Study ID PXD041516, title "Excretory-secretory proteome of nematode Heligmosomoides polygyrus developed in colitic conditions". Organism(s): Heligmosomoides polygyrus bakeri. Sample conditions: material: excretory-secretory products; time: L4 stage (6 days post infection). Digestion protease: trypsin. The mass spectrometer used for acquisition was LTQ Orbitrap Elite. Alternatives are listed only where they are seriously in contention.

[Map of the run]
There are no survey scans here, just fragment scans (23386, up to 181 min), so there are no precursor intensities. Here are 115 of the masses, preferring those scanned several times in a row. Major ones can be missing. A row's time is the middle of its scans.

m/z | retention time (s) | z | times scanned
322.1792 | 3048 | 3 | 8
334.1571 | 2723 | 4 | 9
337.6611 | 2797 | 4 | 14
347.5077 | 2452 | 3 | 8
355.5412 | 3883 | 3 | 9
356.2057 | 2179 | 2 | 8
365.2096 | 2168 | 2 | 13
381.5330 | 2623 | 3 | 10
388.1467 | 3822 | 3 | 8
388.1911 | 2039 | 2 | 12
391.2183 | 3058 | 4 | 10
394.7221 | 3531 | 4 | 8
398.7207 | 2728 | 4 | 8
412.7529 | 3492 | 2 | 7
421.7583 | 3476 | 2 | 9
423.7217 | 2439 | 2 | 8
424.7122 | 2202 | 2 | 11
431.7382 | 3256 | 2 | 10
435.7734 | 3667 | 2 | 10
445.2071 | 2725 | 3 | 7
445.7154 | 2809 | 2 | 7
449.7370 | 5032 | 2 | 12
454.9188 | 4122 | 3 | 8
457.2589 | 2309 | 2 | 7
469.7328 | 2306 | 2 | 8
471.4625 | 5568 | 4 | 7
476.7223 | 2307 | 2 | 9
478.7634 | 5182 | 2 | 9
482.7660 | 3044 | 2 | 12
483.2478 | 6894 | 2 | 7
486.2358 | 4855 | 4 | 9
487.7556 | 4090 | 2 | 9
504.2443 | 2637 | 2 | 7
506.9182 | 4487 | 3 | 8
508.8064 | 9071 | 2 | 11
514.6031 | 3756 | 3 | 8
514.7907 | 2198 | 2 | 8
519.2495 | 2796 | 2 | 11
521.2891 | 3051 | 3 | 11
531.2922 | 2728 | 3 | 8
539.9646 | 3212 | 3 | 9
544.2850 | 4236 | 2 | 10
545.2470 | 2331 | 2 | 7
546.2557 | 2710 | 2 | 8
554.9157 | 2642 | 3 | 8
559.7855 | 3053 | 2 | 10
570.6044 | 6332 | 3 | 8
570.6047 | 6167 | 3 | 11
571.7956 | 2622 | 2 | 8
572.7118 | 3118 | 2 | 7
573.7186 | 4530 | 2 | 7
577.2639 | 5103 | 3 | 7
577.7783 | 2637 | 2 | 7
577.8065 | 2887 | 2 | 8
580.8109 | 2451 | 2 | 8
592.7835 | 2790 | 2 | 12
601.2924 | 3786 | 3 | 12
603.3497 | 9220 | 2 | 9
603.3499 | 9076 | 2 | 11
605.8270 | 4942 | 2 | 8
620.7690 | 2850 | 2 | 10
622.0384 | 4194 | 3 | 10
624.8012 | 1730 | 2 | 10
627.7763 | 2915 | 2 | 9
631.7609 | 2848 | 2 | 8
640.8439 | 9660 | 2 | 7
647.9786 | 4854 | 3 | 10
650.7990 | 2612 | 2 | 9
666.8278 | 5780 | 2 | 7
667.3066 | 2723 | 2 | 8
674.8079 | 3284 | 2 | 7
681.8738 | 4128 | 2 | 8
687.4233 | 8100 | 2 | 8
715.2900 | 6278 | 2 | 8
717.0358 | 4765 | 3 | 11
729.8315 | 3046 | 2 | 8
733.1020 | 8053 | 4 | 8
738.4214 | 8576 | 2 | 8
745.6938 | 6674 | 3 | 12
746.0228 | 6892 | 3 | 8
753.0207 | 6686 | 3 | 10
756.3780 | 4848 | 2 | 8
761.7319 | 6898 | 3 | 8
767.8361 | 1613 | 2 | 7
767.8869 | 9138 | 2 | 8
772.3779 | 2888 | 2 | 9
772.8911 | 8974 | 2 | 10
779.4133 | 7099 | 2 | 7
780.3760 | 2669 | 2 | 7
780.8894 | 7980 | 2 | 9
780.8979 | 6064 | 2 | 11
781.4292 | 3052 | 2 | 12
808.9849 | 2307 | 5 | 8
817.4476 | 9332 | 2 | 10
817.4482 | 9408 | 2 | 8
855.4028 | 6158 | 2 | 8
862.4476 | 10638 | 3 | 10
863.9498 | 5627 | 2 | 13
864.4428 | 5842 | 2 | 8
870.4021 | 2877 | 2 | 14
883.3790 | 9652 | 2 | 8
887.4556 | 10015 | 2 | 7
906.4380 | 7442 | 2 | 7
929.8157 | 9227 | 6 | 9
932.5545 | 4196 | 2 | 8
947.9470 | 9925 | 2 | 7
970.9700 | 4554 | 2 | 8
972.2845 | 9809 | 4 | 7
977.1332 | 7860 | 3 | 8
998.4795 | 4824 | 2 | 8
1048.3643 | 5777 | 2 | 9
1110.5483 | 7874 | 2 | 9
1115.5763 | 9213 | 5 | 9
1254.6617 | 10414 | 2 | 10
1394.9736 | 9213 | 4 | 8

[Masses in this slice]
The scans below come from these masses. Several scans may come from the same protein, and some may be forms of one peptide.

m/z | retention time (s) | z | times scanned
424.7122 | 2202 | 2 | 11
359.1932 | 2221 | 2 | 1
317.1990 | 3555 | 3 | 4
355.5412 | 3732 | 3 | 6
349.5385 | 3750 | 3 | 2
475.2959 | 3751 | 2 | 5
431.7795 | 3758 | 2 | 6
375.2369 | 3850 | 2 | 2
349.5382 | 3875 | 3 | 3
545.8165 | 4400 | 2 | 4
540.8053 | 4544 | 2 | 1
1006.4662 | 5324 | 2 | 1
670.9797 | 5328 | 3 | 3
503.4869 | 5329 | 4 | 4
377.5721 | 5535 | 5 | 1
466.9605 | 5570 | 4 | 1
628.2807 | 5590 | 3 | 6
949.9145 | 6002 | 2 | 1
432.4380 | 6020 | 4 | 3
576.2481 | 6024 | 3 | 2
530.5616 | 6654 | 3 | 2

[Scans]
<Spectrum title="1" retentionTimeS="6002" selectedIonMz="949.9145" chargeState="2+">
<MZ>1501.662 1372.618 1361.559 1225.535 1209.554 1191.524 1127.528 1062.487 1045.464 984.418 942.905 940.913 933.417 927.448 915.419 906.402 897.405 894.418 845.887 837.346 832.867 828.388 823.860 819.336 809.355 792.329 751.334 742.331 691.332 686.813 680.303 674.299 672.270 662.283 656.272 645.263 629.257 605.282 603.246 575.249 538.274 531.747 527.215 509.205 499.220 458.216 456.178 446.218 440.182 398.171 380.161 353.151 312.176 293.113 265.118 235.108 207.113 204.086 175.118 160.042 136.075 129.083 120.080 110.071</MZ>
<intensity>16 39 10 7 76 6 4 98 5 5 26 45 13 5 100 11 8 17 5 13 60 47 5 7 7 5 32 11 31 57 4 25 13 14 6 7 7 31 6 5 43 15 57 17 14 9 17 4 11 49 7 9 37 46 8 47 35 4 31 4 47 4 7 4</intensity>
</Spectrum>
Sequence: SFYEYFFSHH[Oxidation]PEHR - 75%
From: GLOBIN domain-containing protein (HPBE_LOCUS8958, A0A183FNA3), if the peptide is right
Marked peaks: 175.12 -> y1 | 312.18 -> y2 | 538.27 -> y4 | 691.33 -> y5 | 828.39 -> y6 | 915.42 -> y7 | 458.22 -> y7++ | 1062.49 -> y8 | 531.75 -> y8++ | 1209.55 -> y9 | 605.28 -> y9++ | 1372.62 -> y10 | 686.81 -> y10++ | 1501.66 -> y11 | 751.33 -> y11++ | 832.87 -> y12++ | 906.40 -> y13++ | 235.11 -> b2 | 398.17 -> b3 | 527.22 -> b4 | 837.35 -> b6 | 984.42 -> b7 | 1361.56 -> b10 | 674.30 -> y5-NH3 | 897.41 -> y7-H2O | 1045.46 -> y8-NH3 | 742.33 -> y11-H2O++ | 823.86 -> y12-H2O++ | 380.16 -> b3-H2O | 509.21 -> b4-H2O | 672.27 -> b5-H2O | 819.34 -> b6-H2O | 207.11 -> a2 | 499.22 -> a4 | 809.36 -> a6 | 940.91 -> precursor-H2O++ | 265.12 -> int. YE-CO | 293.11 -> int. YE | 440.18 -> int. FYE | 456.18 -> int. YEY | 603.25 -> int. FYEY | 110.07 -> immonium H | 120.08 -> immonium F | 136.08 -> immonium Y

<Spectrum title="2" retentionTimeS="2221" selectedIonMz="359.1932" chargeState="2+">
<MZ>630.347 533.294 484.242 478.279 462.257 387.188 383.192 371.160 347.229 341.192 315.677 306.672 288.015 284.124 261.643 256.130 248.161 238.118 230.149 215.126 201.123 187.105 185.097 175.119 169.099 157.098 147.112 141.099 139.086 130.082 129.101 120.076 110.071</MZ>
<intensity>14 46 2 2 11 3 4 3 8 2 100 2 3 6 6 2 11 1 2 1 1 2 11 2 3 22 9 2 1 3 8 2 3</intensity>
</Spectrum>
Sequence: SPADVTK - 99%
From: GLOBIN domain-containing protein (HPBE_LOCUS8958, A0A183FNA3)
Marked peaks: 147.11 -> y1 | 248.16 -> y2 | 347.23 -> y3 | 462.26 -> y4 | 533.29 -> y5 | 630.35 -> y6 | 315.68 -> y6++ | 256.13 -> b3 | 371.16 -> b4 | 129.10 -> y1-H2O | 230.15 -> y2-H2O | 306.67 -> y6-H2O++ | 238.12 -> b3-H2O | 157.10 -> a2 | 169.10 -> int. PA | 201.12 -> int. VT | 284.12 -> int. PAD | 383.19 -> int. PADV | 387.19 -> int. ADVT | 484.24 -> int. PADVT

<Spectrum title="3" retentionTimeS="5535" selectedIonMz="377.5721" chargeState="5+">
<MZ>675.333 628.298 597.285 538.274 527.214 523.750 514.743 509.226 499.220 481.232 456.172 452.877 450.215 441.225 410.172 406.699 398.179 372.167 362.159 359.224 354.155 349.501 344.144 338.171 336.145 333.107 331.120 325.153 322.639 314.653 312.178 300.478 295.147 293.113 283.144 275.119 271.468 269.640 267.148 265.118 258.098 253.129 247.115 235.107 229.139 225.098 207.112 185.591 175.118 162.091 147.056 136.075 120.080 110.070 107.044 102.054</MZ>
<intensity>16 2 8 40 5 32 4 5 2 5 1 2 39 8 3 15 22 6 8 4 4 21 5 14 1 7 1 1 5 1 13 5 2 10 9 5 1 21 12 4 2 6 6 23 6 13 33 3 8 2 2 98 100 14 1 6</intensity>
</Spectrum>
Sequence: SFYEYFFSHHPEHR picked at isotope +1 - 99%
From: GLOBIN domain-containing protein (HPBE_LOCUS8958, A0A183FNA3)
Marked peaks: 175.12 -> y1 | 312.18 -> y2 | 441.23 -> y3 | 538.27 -> y4 | 269.64 -> y4++ | 675.33 -> y5 | 338.17 -> y5++ | 406.70 -> y6++ | 271.47 -> y6+++ | 450.22 -> y7++ | 300.48 -> y7+++ | 523.75 -> y8++ | 349.50 -> y8+++ | 597.29 -> y9++ | 452.88 -> y10+++ | 235.11 -> b2 | 527.21 -> b4 | 295.15 -> y2-NH3 | 514.74 -> y8-H2O++ | 207.11 -> a2 | 499.22 -> a4 | 225.10 -> int. SH | 265.12 -> int. YE-CO | 293.11 -> int. YE | 344.14 -> int. SHH-H2O | 354.16 -> int. FSH-H2O | 362.16 -> int. SHH | 372.17 -> int. FSH | 509.23 -> int. FSHH | 102.05 -> immonium E | 110.07 -> immonium H | 120.08 -> immonium F | 136.08 -> immonium Y

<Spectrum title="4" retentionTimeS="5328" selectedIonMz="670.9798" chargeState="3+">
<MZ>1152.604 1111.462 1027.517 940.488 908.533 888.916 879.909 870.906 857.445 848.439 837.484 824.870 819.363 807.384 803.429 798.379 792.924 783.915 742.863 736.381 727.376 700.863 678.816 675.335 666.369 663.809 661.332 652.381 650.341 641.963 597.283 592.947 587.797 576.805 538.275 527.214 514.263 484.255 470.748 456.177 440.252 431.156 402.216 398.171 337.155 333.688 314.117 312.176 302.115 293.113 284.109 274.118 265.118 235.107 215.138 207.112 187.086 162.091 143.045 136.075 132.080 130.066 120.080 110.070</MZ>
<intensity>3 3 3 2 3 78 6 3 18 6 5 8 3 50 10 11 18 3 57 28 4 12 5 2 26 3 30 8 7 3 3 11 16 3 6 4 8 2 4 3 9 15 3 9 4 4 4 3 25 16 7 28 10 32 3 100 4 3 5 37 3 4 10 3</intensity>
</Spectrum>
Sequence: SFYEYFFSHHPEHRK - 99%
From: GLOBIN domain-containing protein (HPBE_LOCUS8958, A0A183FNA3)
Marked peaks: 666.37 -> y5 | 333.69 -> y5++ | 803.43 -> y6 | 402.22 -> y6++ | 940.49 -> y7 | 470.75 -> y7++ | 1027.52 -> y8 | 514.26 -> y8++ | 587.80 -> y9++ | 661.33 -> y10++ | 742.86 -> y11++ | 807.38 -> y12++ | 888.92 -> y13++ | 592.95 -> y13+++ | 235.11 -> b2 | 398.17 -> b3 | 527.21 -> b4 | 798.38 -> y12-H2O++ | 879.91 -> y13-H2O++ | 207.11 -> a2 | 265.12 -> int. YE-CO | 293.11 -> int. YE | 456.18 -> int. YEY | 110.07 -> immonium H | 120.08 -> immonium F | 136.08 -> immonium Y

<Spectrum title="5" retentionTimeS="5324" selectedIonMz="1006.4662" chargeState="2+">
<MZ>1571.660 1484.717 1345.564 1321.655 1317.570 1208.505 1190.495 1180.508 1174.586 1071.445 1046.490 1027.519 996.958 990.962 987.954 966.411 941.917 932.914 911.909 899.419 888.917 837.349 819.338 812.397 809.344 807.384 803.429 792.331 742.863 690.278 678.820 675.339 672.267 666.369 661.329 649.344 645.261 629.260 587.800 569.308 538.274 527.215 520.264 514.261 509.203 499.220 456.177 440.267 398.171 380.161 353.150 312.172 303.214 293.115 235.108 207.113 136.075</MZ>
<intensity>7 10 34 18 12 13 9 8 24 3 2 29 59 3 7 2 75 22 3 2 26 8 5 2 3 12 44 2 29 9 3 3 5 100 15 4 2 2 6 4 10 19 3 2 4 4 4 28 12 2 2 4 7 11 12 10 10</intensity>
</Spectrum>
Sequence: SFYEYFFSHHPEHRK picked at isotope +1 - 99%
From: GLOBIN domain-containing protein (HPBE_LOCUS8958, A0A183FNA3)
Marked peaks: 303.21 -> y2 | 666.37 -> y5 | 803.43 -> y6 | 1027.52 -> y8 | 514.26 -> y8++ | 1174.59 -> y9 | 587.80 -> y9++ | 1321.66 -> y10 | 661.33 -> y10++ | 1484.72 -> y11 | 742.86 -> y11++ | 807.38 -> y12++ | 888.92 -> y13++ | 235.11 -> b2 | 398.17 -> b3 | 527.22 -> b4 | 690.28 -> b5 | 837.35 -> b6 | 1071.45 -> b8 | 1208.51 -> b9 | 1345.56 -> b10 | 1571.66 -> b12 | 932.91 -> b14++ | 649.34 -> y5-NH3 | 380.16 -> b3-H2O | 509.20 -> b4-H2O | 672.27 -> b5-H2O | 819.34 -> b6-H2O | 966.41 -> b7-H2O | 1190.50 -> b9-H2O | 207.11 -> a2 | 499.22 -> a4 | 1180.51 -> a9 | 1317.57 -> a10 | 996.96 -> precursor-H2O++ | 293.12 -> int. YE | 456.18 -> int. YEY | 520.26 -> int. PEHR | 136.08 -> immonium Y

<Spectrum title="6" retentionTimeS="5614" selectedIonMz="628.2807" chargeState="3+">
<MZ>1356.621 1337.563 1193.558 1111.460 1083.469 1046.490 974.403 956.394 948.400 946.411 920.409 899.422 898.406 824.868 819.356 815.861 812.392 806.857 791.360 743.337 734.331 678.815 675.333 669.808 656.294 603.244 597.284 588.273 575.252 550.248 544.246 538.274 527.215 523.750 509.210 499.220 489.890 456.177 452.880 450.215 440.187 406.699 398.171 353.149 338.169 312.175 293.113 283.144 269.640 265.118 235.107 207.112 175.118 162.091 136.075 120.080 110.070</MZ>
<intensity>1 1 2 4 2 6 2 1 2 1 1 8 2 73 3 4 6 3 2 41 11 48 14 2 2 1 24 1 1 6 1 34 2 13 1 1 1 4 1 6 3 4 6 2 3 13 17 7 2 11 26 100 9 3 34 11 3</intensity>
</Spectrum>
Relative to scan 4, the neutral mass is about 128.10 Da lighter. Recurring here: that scan's b2, b3 and b4. Moved by the same mass, divided by the ion's charge: scan 4's y5 to 538.27 (y4 here), y5++ to 269.64 (y4++ here), y6 to 675.33 (y5 here), y6++ to 338.17 (y5++ here), y7 to 812.39 (y6 here).
Sequence: SFYEYFFSHHPEHR - 99%
From: GLOBIN domain-containing protein (HPBE_LOCUS8958, A0A183FNA3)
Marked peaks: 175.12 -> y1 | 312.18 -> y2 | 538.27 -> y4 | 269.64 -> y4++ | 675.33 -> y5 | 338.17 -> y5++ | 812.39 -> y6 | 406.70 -> y6++ | 899.42 -> y7 | 450.22 -> y7++ | 1046.49 -> y8 | 523.75 -> y8++ | 1193.56 -> y9 | 597.28 -> y9++ | 1356.62 -> y10 | 678.82 -> y10++ | 743.34 -> y11++ | 824.87 -> y12++ | 550.25 -> y12+++ | 898.41 -> y13++ | 235.11 -> b2 | 398.17 -> b3 | 527.22 -> b4 | 588.27 -> y9-H2O++ | 669.81 -> y10-H2O++ | 734.33 -> y11-H2O++ | 815.86 -> y12-H2O++ | 207.11 -> a2 | 499.22 -> a4 | 265.12 -> int. YE-CO | 293.11 -> int. YE | 456.18 -> int. YEY | 603.24 -> int. FYEY | 110.07 -> immonium H | 120.08 -> immonium F | 136.08 -> immonium Y

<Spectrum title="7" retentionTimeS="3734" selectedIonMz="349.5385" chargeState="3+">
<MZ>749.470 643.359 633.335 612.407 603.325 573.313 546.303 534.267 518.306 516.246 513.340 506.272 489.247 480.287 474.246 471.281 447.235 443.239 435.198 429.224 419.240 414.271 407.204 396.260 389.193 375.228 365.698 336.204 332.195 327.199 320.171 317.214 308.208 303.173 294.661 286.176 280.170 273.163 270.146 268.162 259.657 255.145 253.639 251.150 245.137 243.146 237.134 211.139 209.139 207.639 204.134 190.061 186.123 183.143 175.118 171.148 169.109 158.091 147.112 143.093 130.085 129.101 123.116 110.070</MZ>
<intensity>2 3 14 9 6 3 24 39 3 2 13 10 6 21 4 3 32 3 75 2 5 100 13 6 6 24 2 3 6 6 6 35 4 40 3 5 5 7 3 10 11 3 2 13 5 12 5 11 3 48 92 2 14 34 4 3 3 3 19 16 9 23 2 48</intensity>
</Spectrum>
Sequence: D[Dehydrated]SLHVVPLGK - 30% or D[Dehydrated]SLHVVPIGK - 30% or DS[Dehydrated]LHVVPLGK - 25%
From: GLOBIN domain-containing protein (HPBE_LOCUS8958, A0A183FNA3)
Marked peaks (first sequence): 147.11 -> y1 | 204.13 -> y2 | 317.21 -> y3 | 414.27 -> y4 | 207.64 -> y4++ | 513.34 -> y5 | 612.41 -> y6 | 749.47 -> y7 | 435.20 -> b4 | 534.27 -> b5 | 633.34 -> b6 | 365.70 -> b7++ | 129.10 -> y1-H2O | 130.09 -> y1-NH3 | 186.12 -> y2-H2O | 396.26 -> y4-H2O | 270.15 -> a3 | 407.20 -> a4 | 506.27 -> a5 | 209.14 -> int. HV-CO | 237.13 -> int. HV | 251.15 -> int. LH | 336.20 -> int. HVV | 110.07 -> immonium H

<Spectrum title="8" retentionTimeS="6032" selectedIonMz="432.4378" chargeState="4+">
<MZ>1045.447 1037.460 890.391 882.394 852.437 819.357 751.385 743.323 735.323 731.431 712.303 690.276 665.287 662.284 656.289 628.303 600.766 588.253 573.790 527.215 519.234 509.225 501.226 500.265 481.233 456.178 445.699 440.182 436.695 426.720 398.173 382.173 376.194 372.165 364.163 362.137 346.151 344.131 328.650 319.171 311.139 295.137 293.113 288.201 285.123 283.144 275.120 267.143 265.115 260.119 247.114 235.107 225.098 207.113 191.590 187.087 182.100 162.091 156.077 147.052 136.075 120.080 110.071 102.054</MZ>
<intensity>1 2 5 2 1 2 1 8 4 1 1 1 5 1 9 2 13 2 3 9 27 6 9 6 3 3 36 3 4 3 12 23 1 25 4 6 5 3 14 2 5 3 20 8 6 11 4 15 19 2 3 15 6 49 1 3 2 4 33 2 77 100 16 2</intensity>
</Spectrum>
Compared with scan 6, the neutral mass is about 156.10 Da lighter. The peaks in common include that scan's b2, b3 and b4. Moved by the same mass, divided by the ion's charge: scan 6's y2 to 156.08 (y1 here), y4 to 382.17 (y3 here), y4++ to 191.59 (y3++ here), y5 to 519.23 (y4 here), y5++ to 260.12 (y4++ here).
Sequence: SFYEYFFSHHPEH - 99%
From: GLOBIN domain-containing protein (HPBE_LOCUS8958, A0A183FNA3)
Marked peaks: 156.08 -> y1 | 285.12 -> y2 | 382.17 -> y3 | 191.59 -> y3++ | 519.23 -> y4 | 260.12 -> y4++ | 656.29 -> y5 | 328.65 -> y5++ | 743.32 -> y6 | 372.17 -> y6++ | 890.39 -> y7 | 445.70 -> y7++ | 1037.46 -> y8 | 600.77 -> y9++ | 665.29 -> y10++ | 235.11 -> b2 | 398.17 -> b3 | 527.22 -> b4 | 690.28 -> b5 | 364.16 -> y3-H2O | 501.23 -> y4-H2O | 436.70 -> y7-H2O++ | 207.11 -> a2 | 662.28 -> a5 | 225.10 -> int. SH | 283.14 -> int. FY-CO | 293.11 -> int. YE | 311.14 -> int. FY | 440.18 -> int. FYE | 456.18 -> int. YEY | 509.23 -> int. FSHH | 102.05 -> immonium E | 110.07 -> immonium H | 120.08 -> immonium F | 136.08 -> immonium Y

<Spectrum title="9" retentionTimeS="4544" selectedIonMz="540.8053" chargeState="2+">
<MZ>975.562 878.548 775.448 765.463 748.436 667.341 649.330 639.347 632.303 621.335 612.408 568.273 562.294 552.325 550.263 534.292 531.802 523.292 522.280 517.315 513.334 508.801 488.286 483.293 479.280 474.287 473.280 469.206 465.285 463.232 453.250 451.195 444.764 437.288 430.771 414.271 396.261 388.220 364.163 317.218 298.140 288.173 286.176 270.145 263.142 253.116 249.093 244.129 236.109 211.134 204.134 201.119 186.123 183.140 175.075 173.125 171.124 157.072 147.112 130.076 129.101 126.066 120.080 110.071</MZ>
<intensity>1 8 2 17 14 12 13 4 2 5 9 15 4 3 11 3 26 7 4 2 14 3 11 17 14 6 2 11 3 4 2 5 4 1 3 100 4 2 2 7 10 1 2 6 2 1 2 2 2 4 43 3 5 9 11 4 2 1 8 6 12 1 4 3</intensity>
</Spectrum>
Sequence: DSLH[Oxidation]VVPLGK - 45% or DSLH[Oxidation]VVPIGK - 45%
Mass alone cannot separate the I and L versions.
From: GLOBIN domain-containing protein (HPBE_LOCUS8958, A0A183FNA3)
Marked peaks (first sequence): 147.11 -> y1 | 204.13 -> y2 | 317.22 -> y3 | 414.27 -> y4 | 513.33 -> y5 | 612.41 -> y6 | 765.46 -> y7 | 878.55 -> y8 | 483.29 -> y9++ | 469.21 -> b4 | 568.27 -> b5 | 667.34 -> b6 | 129.10 -> y1-H2O | 186.12 -> y2-H2O | 396.26 -> y4-H2O | 748.44 -> y7-NH3 | 474.29 -> y9-H2O++ | 298.14 -> b3-H2O | 451.20 -> b4-H2O | 550.26 -> b5-H2O | 649.33 -> b6-H2O | 639.35 -> a6 | 531.80 -> precursor-H2O++ | 465.29 -> int. LH[Oxidation]VV | 110.07 -> immonium H

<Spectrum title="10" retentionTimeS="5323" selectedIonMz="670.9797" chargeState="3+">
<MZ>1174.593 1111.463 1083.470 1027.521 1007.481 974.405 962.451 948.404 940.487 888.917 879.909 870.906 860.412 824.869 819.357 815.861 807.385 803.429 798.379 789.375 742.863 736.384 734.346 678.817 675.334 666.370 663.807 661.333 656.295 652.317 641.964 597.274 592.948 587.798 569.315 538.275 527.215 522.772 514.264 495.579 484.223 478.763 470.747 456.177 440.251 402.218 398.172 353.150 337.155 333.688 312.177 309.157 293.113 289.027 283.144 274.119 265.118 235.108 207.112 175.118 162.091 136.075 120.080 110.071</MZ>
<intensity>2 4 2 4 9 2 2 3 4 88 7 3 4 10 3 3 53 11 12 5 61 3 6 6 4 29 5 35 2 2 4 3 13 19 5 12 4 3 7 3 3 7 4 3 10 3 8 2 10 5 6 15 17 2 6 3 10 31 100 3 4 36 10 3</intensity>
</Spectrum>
Same precursor as scan 4 and at about the same time. Shared peaks include scan 4's y8, y8++, y9++, y10++, y11++, y12++, y13++ and y13+++.
Sequence: SFYEYFFSHHPEHRK - 99%
From: GLOBIN domain-containing protein (HPBE_LOCUS8958, A0A183FNA3)
Marked peaks: 569.32 -> y4 | 666.37 -> y5 | 333.69 -> y5++ | 803.43 -> y6 | 402.22 -> y6++ | 940.49 -> y7 | 470.75 -> y7++ | 1027.52 -> y8 | 514.26 -> y8++ | 1174.59 -> y9 | 587.80 -> y9++ | 661.33 -> y10++ | 742.86 -> y11++ | 807.39 -> y12++ | 888.92 -> y13++ | 592.95 -> y13+++ | 962.45 -> y14++ | 235.11 -> b2 | 398.17 -> b3 | 527.22 -> b4 | 734.35 -> y11-NH3++ | 798.38 -> y12-H2O++ | 879.91 -> y13-H2O++ | 207.11 -> a2 | 265.12 -> int. YE-CO | 293.11 -> int. YE | 456.18 -> int. YEY | 110.07 -> immonium H | 120.08 -> immonium F | 136.08 -> immonium Y

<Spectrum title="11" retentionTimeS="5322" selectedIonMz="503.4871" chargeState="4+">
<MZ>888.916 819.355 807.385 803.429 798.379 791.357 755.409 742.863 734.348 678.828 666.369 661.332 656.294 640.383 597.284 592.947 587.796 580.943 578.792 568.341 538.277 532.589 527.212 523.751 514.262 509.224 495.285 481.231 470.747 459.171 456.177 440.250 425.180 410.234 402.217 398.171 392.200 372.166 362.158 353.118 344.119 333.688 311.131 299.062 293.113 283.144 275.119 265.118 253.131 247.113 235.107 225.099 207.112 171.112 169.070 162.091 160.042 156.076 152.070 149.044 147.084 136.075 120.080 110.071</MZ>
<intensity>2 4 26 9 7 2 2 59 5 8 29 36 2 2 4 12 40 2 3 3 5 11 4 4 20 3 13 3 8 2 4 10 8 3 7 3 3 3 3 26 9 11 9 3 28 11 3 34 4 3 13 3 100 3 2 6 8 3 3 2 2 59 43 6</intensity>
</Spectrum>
Same neutral mass as scan 4, in a different charge state and at about the same time. Shared peaks include scan 4's y7++, y8++, y9++, y10++, y11++, y12++, y13++ and y13+++.
Sequence: SFYEYFFSHHPEHRK - 99%
From: GLOBIN domain-containing protein (HPBE_LOCUS8958, A0A183FNA3)
Marked peaks: 666.37 -> y5 | 333.69 -> y5++ | 803.43 -> y6 | 402.22 -> y6++ | 470.75 -> y7++ | 514.26 -> y8++ | 587.80 -> y9++ | 392.20 -> y9+++ | 661.33 -> y10++ | 742.86 -> y11++ | 807.39 -> y12++ | 888.92 -> y13++ | 592.95 -> y13+++ | 235.11 -> b2 | 398.17 -> b3 | 527.21 -> b4 | 578.79 -> y9-H2O++ | 734.35 -> y11-NH3++ | 798.38 -> y12-H2O++ | 207.11 -> a2 | 225.10 -> int. SH | 265.12 -> int. YE-CO | 293.11 -> int. YE | 362.16 -> int. SHH | 372.17 -> int. FSH | 456.18 -> int. YEY | 509.22 -> int. FSHH | 110.07 -> immonium H | 120.08 -> immonium F | 136.08 -> immonium Y

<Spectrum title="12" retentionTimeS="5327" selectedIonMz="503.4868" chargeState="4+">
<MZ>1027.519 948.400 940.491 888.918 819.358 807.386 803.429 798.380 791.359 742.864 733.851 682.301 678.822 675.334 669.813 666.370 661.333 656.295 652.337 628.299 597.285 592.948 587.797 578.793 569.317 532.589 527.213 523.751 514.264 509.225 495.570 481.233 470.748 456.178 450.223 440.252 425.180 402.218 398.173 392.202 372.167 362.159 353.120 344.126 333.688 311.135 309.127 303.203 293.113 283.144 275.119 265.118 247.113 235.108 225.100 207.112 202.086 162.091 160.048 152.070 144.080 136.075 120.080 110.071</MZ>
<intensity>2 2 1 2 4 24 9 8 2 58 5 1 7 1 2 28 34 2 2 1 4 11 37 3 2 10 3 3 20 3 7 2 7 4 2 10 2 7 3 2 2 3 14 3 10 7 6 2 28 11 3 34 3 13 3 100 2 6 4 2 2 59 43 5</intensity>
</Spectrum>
Same neutral mass as scan 4, at another charge and at about the same time. Shared peaks include that scan's y8, y8++, y9++, y10++, y11++, y12++, y13++ and y13+++.
Sequence: SFYEYFFSHHPEHRK - 99%
From: GLOBIN domain-containing protein (HPBE_LOCUS8958, A0A183FNA3)
Marked peaks: 569.32 -> y4 | 666.37 -> y5 | 333.69 -> y5++ | 803.43 -> y6 | 402.22 -> y6++ | 940.49 -> y7 | 470.75 -> y7++ | 1027.52 -> y8 | 514.26 -> y8++ | 587.80 -> y9++ | 392.20 -> y9+++ | 661.33 -> y10++ | 742.86 -> y11++ | 807.39 -> y12++ | 888.92 -> y13++ | 592.95 -> y13+++ | 235.11 -> b2 | 398.17 -> b3 | 527.21 -> b4 | 578.79 -> y9-H2O++ | 798.38 -> y12-H2O++ | 207.11 -> a2 | 225.10 -> int. SH | 265.12 -> int. YE-CO | 293.11 -> int. YE | 362.16 -> int. SHH | 372.17 -> int. FSH | 456.18 -> int. YEY | 509.23 -> int. FSHH | 110.07 -> immonium H | 120.08 -> immonium F | 136.08 -> immonium Y

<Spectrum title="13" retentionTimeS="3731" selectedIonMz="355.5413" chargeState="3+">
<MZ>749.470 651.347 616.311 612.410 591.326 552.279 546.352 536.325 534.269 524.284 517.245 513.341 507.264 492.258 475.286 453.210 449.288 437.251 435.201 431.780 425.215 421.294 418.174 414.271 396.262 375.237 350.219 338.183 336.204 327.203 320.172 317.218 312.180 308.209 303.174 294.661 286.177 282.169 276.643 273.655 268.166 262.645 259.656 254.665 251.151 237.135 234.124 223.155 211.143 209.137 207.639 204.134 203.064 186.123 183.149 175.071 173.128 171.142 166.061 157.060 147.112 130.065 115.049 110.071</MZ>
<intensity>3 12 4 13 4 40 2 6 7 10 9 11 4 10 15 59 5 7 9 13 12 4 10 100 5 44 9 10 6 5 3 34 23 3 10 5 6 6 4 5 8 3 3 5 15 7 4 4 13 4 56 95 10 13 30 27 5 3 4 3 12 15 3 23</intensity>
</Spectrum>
Sequence: DSLHVVPLGK - 50% or DSLHVVPIGK - 50%
Mass alone cannot separate the I and L versions.
From: GLOBIN domain-containing protein (HPBE_LOCUS8958, A0A183FNA3)
Marked peaks (first sequence): 147.11 -> y1 | 204.13 -> y2 | 317.22 -> y3 | 414.27 -> y4 | 207.64 -> y4++ | 513.34 -> y5 | 612.41 -> y6 | 749.47 -> y7 | 375.24 -> y7++ | 431.78 -> y8++ | 203.06 -> b2 | 453.21 -> b4 | 552.28 -> b5 | 276.64 -> b5++ | 651.35 -> b6 | 186.12 -> y2-H2O | 396.26 -> y4-H2O | 435.20 -> b4-H2O | 534.27 -> b5-H2O | 175.07 -> a2 | 425.22 -> a4 | 524.28 -> a5 | 183.15 -> int. PL-CO | 211.14 -> int. PL | 223.16 -> int. LH-CO | 237.14 -> int. HV | 251.15 -> int. LH | 268.17 -> int. PLG | 320.17 -> int. SLH-H2O | 336.20 -> int. HVV | 338.18 -> int. SLH | 350.22 -> int. LHV | 437.25 -> int. SLHV | 449.29 -> int. LHVV | 110.07 -> immonium H

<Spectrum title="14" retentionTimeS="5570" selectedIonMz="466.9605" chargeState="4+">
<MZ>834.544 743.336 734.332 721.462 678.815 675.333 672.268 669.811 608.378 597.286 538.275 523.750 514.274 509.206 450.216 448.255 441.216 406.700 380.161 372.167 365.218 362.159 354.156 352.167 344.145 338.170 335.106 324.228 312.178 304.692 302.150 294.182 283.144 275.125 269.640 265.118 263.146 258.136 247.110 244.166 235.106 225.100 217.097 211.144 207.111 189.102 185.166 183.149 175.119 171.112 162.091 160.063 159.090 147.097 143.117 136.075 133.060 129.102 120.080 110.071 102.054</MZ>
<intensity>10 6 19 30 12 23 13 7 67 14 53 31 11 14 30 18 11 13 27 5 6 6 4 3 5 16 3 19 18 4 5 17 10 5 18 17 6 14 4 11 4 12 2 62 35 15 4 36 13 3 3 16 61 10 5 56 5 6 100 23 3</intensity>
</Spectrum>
Sequence: SFYE[Dehydrated]YFFSHHPEHR - 45% or S[Dehydrated]FYEYFFSHHPEHR - 40%
The site of the modification is ambiguous.
From: GLOBIN domain-containing protein (HPBE_LOCUS8958, A0A183FNA3)
Marked peaks (first sequence): 175.12 -> y1 | 312.18 -> y2 | 441.22 -> y3 | 538.28 -> y4 | 269.64 -> y4++ | 675.33 -> y5 | 338.17 -> y5++ | 406.70 -> y6++ | 450.22 -> y7++ | 523.75 -> y8++ | 597.29 -> y9++ | 678.82 -> y10++ | 734.33 -> y11++ | 235.11 -> b2 | 509.21 -> b4 | 672.27 -> b5 | 669.81 -> y10-H2O++ | 217.10 -> b2-H2O | 380.16 -> b3-H2O | 207.11 -> a2 | 225.10 -> int. SH | 275.13 -> int. HH | 344.15 -> int. SHH-H2O | 354.16 -> int. FSH-H2O | 362.16 -> int. SHH | 372.17 -> int. FSH | 102.05 -> immonium E | 110.07 -> immonium H | 120.08 -> immonium F | 136.08 -> immonium Y

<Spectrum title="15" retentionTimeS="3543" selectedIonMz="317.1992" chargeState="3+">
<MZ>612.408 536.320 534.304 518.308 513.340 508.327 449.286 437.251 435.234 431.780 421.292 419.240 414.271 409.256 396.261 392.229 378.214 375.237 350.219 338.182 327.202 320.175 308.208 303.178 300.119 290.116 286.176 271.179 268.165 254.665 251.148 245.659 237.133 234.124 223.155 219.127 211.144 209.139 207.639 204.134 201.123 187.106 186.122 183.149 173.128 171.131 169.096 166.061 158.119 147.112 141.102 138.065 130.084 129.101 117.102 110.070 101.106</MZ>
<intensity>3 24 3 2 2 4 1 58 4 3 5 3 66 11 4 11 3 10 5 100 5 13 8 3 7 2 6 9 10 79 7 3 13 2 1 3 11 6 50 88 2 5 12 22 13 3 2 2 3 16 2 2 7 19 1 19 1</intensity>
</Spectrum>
Sequence: SLHVVPLGK - 50% or SLHVVPIGK - 50%
Mass alone cannot separate the I and L versions.
From: GLOBIN domain-containing protein (HPBE_LOCUS8958, A0A183FNA3)
Marked peaks (first sequence): 147.11 -> y1 | 204.13 -> y2 | 414.27 -> y4 | 207.64 -> y4++ | 513.34 -> y5 | 612.41 -> y6 | 375.24 -> y7++ | 431.78 -> y8++ | 201.12 -> b2 | 338.18 -> b3 | 437.25 -> b4 | 219.13 -> b4++ | 536.32 -> b5 | 129.10 -> y1-H2O | 130.08 -> y1-NH3 | 186.12 -> y2-H2O | 187.11 -> y2-NH3 | 396.26 -> y4-H2O | 320.18 -> b3-H2O | 419.24 -> b4-H2O | 518.31 -> b5-H2O | 173.13 -> a2 | 409.26 -> a4 | 508.33 -> a5 | 183.15 -> int. PL-CO | 209.14 -> int. HV-CO | 211.14 -> int. PL | 223.16 -> int. LH-CO | 237.13 -> int. HV | 251.15 -> int. LH | 268.17 -> int. PLG | 350.22 -> int. LHV | 449.29 -> int. LHVV | 101.11 -> immonium K | 110.07 -> immonium H

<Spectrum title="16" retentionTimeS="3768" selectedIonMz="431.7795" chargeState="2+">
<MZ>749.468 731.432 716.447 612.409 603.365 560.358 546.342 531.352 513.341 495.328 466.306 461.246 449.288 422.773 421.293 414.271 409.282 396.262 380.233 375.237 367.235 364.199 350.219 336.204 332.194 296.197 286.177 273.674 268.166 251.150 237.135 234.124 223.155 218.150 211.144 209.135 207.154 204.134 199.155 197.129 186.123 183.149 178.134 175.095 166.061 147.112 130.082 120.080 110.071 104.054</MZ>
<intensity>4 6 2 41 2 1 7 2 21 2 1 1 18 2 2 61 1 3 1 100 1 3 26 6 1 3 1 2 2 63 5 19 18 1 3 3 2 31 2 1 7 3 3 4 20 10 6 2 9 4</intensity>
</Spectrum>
Sequence: LHVVPLGK - 50% or LHVVPIGK - 50%
Mass alone cannot separate the I and L versions.
From: GLOBIN domain-containing protein (HPBE_LOCUS8958, A0A183FNA3)
Marked peaks (first sequence): 147.11 -> y1 | 204.13 -> y2 | 414.27 -> y4 | 513.34 -> y5 | 612.41 -> y6 | 749.47 -> y7 | 375.24 -> y7++ | 251.15 -> b2 | 350.22 -> b3 | 449.29 -> b4 | 546.34 -> b5 | 273.67 -> b5++ | 716.45 -> b7 | 186.12 -> y2-H2O | 396.26 -> y4-H2O | 223.16 -> a2 | 421.29 -> a4 | 422.77 -> precursor-H2O++ | 183.15 -> int. PL-CO | 197.13 -> int. VP | 211.14 -> int. PL | 237.14 -> int. HV | 268.17 -> int. PLG | 296.20 -> int. VVP | 336.20 -> int. HVV | 367.24 -> int. VPLG | 409.28 -> int. VVPL | 110.07 -> immonium H

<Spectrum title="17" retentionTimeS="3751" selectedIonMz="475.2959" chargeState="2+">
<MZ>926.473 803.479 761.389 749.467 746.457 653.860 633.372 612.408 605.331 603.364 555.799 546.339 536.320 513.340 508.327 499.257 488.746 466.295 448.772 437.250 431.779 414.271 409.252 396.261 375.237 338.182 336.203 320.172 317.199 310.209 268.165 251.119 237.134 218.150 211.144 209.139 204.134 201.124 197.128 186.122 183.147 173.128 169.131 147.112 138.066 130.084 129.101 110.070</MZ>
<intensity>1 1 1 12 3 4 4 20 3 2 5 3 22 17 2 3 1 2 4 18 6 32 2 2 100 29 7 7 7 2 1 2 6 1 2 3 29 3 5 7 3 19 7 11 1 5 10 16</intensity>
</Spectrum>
Sequence: SLHVVPLGK - 50% or SLHVVPIGK - 50%
Mass alone cannot separate the I and L versions.
From: GLOBIN domain-containing protein (HPBE_LOCUS8958, A0A183FNA3)
Marked peaks (first sequence): 147.11 -> y1 | 204.13 -> y2 | 414.27 -> y4 | 513.34 -> y5 | 612.41 -> y6 | 749.47 -> y7 | 375.24 -> y7++ | 431.78 -> y8++ | 201.12 -> b2 | 338.18 -> b3 | 437.25 -> b4 | 536.32 -> b5 | 633.37 -> b6 | 746.46 -> b7 | 803.48 -> b8 | 129.10 -> y1-H2O | 130.08 -> y1-NH3 | 186.12 -> y2-H2O | 396.26 -> y4-H2O | 320.17 -> b3-H2O | 173.13 -> a2 | 508.33 -> a5 | 466.30 -> precursor-H2O++ | 183.15 -> int. PL-CO | 197.13 -> int. VP | 209.14 -> int. HV-CO | 211.14 -> int. PL | 237.13 -> int. HV | 268.17 -> int. PLG | 336.20 -> int. HVV | 110.07 -> immonium H

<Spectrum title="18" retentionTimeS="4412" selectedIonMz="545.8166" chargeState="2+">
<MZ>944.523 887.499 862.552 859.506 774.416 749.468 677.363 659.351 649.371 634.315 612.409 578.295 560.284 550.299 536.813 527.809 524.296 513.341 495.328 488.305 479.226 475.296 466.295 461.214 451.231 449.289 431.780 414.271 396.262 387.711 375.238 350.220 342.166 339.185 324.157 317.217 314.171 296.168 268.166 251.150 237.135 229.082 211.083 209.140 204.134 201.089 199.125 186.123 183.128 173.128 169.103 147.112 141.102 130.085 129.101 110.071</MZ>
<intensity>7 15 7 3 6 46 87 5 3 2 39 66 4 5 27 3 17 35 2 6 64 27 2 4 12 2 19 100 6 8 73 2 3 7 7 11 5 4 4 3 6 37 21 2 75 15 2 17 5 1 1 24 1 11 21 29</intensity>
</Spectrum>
Sequence: [Delta:H(2)C(2)]-DSLHVVPLGK - 40% or [Delta:H(2)C(2)]-DSLHVVPIGK - 40%
Mass alone cannot separate the I and L versions.
From: GLOBIN domain-containing protein (HPBE_LOCUS8958, A0A183FNA3)
Marked peaks (first sequence): 147.11 -> y1 | 204.13 -> y2 | 317.22 -> y3 | 414.27 -> y4 | 513.34 -> y5 | 612.41 -> y6 | 749.47 -> y7 | 375.24 -> y7++ | 862.55 -> y8 | 431.78 -> y8++ | 475.30 -> y9++ | 229.08 -> b2 | 342.17 -> b3 | 479.23 -> b4 | 578.30 -> b5 | 677.36 -> b6 | 339.19 -> b6++ | 774.42 -> b7 | 387.71 -> b7++ | 887.50 -> b8 | 944.52 -> b9 | 129.10 -> y1-H2O | 130.09 -> y1-NH3 | 186.12 -> y2-H2O | 396.26 -> y4-H2O | 466.30 -> y9-H2O++ | 324.16 -> b3-H2O | 461.21 -> b4-H2O | 560.28 -> b5-H2O | 659.35 -> b6-H2O | 201.09 -> a2 | 314.17 -> a3 | 451.23 -> a4 | 550.30 -> a5 | 649.37 -> a6 | 859.51 -> a8 | 536.81 -> precursor-H2O++ | 209.14 -> int. HV-CO | 237.14 -> int. HV | 251.15 -> int. LH | 268.17 -> int. PLG | 350.22 -> int. LHV | 449.29 -> int. LHVV | 110.07 -> immonium H

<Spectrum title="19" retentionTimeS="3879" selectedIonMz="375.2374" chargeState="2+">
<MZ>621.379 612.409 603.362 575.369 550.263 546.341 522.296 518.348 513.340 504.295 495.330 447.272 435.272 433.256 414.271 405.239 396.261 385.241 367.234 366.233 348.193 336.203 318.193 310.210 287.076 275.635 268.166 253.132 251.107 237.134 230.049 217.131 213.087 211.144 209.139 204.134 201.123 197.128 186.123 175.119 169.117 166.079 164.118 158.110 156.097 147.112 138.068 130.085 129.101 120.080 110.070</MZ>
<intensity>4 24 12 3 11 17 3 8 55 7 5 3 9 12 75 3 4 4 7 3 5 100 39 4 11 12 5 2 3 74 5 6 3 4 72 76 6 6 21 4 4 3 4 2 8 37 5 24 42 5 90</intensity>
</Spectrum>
Sequence: HVVPLGK - 50% or HVVPIGK - 50%
Mass alone cannot separate the I and L versions.
From: GLOBIN domain-containing protein (HPBE_LOCUS8958, A0A183FNA3)
Marked peaks (first sequence): 147.11 -> y1 | 204.13 -> y2 | 414.27 -> y4 | 513.34 -> y5 | 612.41 -> y6 | 237.13 -> b2 | 336.20 -> b3 | 433.26 -> b4 | 217.13 -> b4++ | 546.34 -> b5 | 603.36 -> b6 | 129.10 -> y1-H2O | 130.09 -> y1-NH3 | 186.12 -> y2-H2O | 396.26 -> y4-H2O | 318.19 -> b3-H2O | 209.14 -> a2 | 518.35 -> a5 | 575.37 -> a6 | 366.23 -> precursor-H2O++ | 197.13 -> int. VP | 211.14 -> int. PL | 268.17 -> int. PLG | 310.21 -> int. VPL | 367.23 -> int. VPLG | 110.07 -> immonium H

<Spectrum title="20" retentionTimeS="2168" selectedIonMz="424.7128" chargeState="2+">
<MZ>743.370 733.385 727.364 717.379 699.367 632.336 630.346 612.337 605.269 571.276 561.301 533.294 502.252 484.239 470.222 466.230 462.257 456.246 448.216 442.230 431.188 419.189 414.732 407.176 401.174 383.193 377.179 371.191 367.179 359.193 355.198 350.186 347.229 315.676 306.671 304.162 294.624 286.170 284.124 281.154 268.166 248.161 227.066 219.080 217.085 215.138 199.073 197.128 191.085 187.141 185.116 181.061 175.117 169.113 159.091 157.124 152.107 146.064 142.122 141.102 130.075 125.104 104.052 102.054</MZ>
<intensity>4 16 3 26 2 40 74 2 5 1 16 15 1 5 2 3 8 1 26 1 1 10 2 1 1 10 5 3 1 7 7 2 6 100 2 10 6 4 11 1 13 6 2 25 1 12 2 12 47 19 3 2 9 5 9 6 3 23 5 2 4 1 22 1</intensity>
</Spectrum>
Relative to scan 2, the neutral mass is about 131.04 Da heavier. Shared peaks include that scan's y2, y3, y4, y5, y6 and y6++.
Sequence: MSPADVTK - 99%
From: GLOBIN domain-containing protein (HPBE_LOCUS8958, A0A183FNA3)
Marked peaks: 248.16 -> y2 | 347.23 -> y3 | 462.26 -> y4 | 533.29 -> y5 | 630.35 -> y6 | 315.68 -> y6++ | 717.38 -> y7 | 359.19 -> y7++ | 219.08 -> b2 | 612.34 -> y6-H2O | 306.67 -> y6-H2O++ | 699.37 -> y7-H2O | 350.19 -> y7-H2O++ | 191.09 -> a2 | 284.12 -> int. PAD | 383.19 -> int. PADV | 484.24 -> int. PADVT | 104.05 -> immonium M

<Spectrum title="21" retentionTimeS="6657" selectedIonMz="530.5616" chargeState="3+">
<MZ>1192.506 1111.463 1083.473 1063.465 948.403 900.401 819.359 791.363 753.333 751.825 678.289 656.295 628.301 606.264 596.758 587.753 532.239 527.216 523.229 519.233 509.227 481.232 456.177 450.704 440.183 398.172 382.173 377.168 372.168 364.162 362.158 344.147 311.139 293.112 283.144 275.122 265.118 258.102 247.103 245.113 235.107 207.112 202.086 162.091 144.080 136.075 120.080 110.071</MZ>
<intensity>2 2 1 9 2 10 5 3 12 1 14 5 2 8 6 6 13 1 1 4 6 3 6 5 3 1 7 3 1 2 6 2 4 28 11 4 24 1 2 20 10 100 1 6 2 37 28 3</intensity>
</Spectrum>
Against scan 8, this peptide measures about 137.06 Da lighter. Shared peaks include scan 8's b2, b3 and b4. Moved by the same mass: scan 8's y3 to 245.11 (y2 here), y4 to 382.17 (y3 here), y5 to 519.23 (y4 here), y6 to 606.26 (y5 here), y7 to 753.33 (y6 here).
Sequence: SFYEYFFSHHPE - 99%
From: GLOBIN domain-containing protein (HPBE_LOCUS8958, A0A183FNA3)
Marked peaks: 245.11 -> y2 | 382.17 -> y3 | 519.23 -> y4 | 606.26 -> y5 | 753.33 -> y6 | 377.17 -> y6++ | 900.40 -> y7 | 450.70 -> y7++ | 1063.47 -> y8 | 532.24 -> y8++ | 1192.51 -> y9 | 596.76 -> y9++ | 678.29 -> y10++ | 751.83 -> y11++ | 235.11 -> b2 | 398.17 -> b3 | 527.22 -> b4 | 364.16 -> y3-H2O | 523.23 -> y8-H2O++ | 587.75 -> y9-H2O++ | 207.11 -> a2 | 265.12 -> int. YE-CO | 283.14 -> int. FY-CO | 293.11 -> int. YE | 311.14 -> int. FY | 344.15 -> int. SHH-H2O | 362.16 -> int. SHH | 372.17 -> int. FSH | 440.18 -> int. FYE | 456.18 -> int. YEY | 509.23 -> int. FSHH | 110.07 -> immonium H | 120.08 -> immonium F | 136.08 -> immonium Y

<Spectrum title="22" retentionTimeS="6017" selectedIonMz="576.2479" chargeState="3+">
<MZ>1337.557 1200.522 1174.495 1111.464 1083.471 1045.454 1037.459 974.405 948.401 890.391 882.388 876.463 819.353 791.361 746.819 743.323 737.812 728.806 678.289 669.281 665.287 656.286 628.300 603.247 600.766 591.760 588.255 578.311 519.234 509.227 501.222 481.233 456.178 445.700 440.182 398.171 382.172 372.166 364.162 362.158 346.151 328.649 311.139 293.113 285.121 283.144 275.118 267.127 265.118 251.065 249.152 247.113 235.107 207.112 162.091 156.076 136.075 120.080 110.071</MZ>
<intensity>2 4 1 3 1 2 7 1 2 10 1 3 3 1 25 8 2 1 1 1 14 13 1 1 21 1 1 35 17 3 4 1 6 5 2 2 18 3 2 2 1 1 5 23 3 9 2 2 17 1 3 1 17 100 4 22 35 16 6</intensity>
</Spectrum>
The same neutral mass as scan 8, at another charge and at about the same time. Shared peaks include scan 8's y5++, y6, y6++, y7, y7++, y8, y9++ and y10++.
Sequence: SFYEYFFSHHPEH - 99%
From: GLOBIN domain-containing protein (HPBE_LOCUS8958, A0A183FNA3)
Marked peaks: 156.08 -> y1 | 285.12 -> y2 | 382.17 -> y3 | 519.23 -> y4 | 656.29 -> y5 | 328.65 -> y5++ | 743.32 -> y6 | 372.17 -> y6++ | 890.39 -> y7 | 445.70 -> y7++ | 1037.46 -> y8 | 1200.52 -> y9 | 600.77 -> y9++ | 665.29 -> y10++ | 746.82 -> y11++ | 235.11 -> b2 | 398.17 -> b3 | 364.16 -> y3-H2O | 501.22 -> y4-H2O | 591.76 -> y9-H2O++ | 737.81 -> y11-H2O++ | 207.11 -> a2 | 265.12 -> int. YE-CO | 283.14 -> int. FY-CO | 293.11 -> int. YE | 311.14 -> int. FY | 362.16 -> int. SHH | 440.18 -> int. FYE | 456.18 -> int. YEY | 509.23 -> int. FSHH | 603.25 -> int. FYEY | 110.07 -> immonium H | 120.08 -> immonium F | 136.08 -> immonium Y

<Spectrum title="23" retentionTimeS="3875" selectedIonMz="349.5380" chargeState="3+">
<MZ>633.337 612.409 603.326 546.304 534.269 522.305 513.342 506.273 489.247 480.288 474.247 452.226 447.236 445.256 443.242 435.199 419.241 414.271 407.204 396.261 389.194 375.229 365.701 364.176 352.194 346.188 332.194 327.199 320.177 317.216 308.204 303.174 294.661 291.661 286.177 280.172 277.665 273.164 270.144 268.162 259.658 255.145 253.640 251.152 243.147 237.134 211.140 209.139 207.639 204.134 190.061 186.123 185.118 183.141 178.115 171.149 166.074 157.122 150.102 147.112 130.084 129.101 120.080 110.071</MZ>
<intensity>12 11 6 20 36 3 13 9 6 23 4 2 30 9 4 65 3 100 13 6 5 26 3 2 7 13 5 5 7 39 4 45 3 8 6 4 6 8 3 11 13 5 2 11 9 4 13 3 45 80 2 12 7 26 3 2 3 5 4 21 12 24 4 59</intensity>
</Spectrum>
Sequence: D[Dehydrated]SLHVVPLGK - 30% or D[Dehydrated]SLHVVPIGK - 30% or DS[Dehydrated]LHVVPLGK - 25%
From: GLOBIN domain-containing protein (HPBE_LOCUS8958, A0A183FNA3)
Marked peaks (first sequence): 147.11 -> y1 | 204.13 -> y2 | 317.22 -> y3 | 414.27 -> y4 | 207.64 -> y4++ | 513.34 -> y5 | 612.41 -> y6 | 435.20 -> b4 | 534.27 -> b5 | 633.34 -> b6 | 365.70 -> b7++ | 129.10 -> y1-H2O | 130.08 -> y1-NH3 | 186.12 -> y2-H2O | 396.26 -> y4-H2O | 270.14 -> a3 | 407.20 -> a4 | 506.27 -> a5 | 209.14 -> int. HV-CO | 237.13 -> int. HV | 251.15 -> int. LH | 110.07 -> immonium H

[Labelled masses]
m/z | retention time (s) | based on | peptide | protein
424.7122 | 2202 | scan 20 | MSPADVTK | GLOBIN domain-containing protein (A0A183FNA3)
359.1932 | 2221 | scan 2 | SPADVTK | GLOBIN domain-containing protein (A0A183FNA3)
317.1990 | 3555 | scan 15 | SLHVVPLGK (I or L uncertain) | GLOBIN domain-containing protein (A0A183FNA3)
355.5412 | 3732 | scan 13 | DSLHVVPLGK (I or L uncertain) | GLOBIN domain-containing protein (A0A183FNA3)
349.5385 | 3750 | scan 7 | D[Dehydrated]SLHVVPLGK (site uncertain) | GLOBIN domain-containing protein (A0A183FNA3)
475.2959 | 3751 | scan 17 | SLHVVPLGK (I or L uncertain) | GLOBIN domain-containing protein (A0A183FNA3)
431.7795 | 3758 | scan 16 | LHVVPLGK (I or L uncertain) | GLOBIN domain-containing protein (A0A183FNA3)
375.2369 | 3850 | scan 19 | HVVPLGK (I or L uncertain) | GLOBIN domain-containing protein (A0A183FNA3)
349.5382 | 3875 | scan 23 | D[Dehydrated]SLHVVPLGK (site uncertain) | GLOBIN domain-containing protein (A0A183FNA3)
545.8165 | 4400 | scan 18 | [Delta:H(2)C(2)]-DSLHVVPLGK (I or L uncertain) | GLOBIN domain-containing protein (A0A183FNA3)
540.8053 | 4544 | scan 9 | DSLH[Oxidation]VVPLGK (I or L uncertain) | GLOBIN domain-containing protein (A0A183FNA3)
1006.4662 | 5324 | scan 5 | SFYEYFFSHHPEHRK picked at isotope +1 | GLOBIN domain-containing protein (A0A183FNA3)
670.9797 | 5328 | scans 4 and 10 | SFYEYFFSHHPEHRK | GLOBIN domain-containing protein (A0A183FNA3)
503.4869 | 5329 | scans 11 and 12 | SFYEYFFSHHPEHRK | GLOBIN domain-containing protein (A0A183FNA3)
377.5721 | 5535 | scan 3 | SFYEYFFSHHPEHR picked at isotope +1 | GLOBIN domain-containing protein (A0A183FNA3)
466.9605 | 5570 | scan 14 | SFYE[Dehydrated]YFFSHHPEHR (site uncertain) | GLOBIN domain-containing protein (A0A183FNA3)
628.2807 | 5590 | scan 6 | SFYEYFFSHHPEHR | GLOBIN domain-containing protein (A0A183FNA3)
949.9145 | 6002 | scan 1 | SFYEYFFSHH[Oxidation]PEHR (uncertain) | GLOBIN domain-containing protein (A0A183FNA3), if the peptide is right
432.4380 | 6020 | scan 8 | SFYEYFFSHHPEH | GLOBIN domain-containing protein (A0A183FNA3)
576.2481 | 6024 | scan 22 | SFYEYFFSHHPEH | GLOBIN domain-containing protein (A0A183FNA3)
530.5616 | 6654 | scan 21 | SFYEYFFSHHPE | GLOBIN domain-containing protein (A0A183FNA3)

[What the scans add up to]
- Scans 2, 3, 4, 5, 6, 7, 8, 9, 10, 11, 12, 13, 14, 15, 16, 17, 18, 19, 20, 21, 22 and 23: 10 peptides of GLOBIN domain-containing protein (HPBE_LOCUS8958, A0A183FNA3). These scans cover residues 19-26, 30-39 and 49-63 of its 176 residues. Scan 1 may belong here too.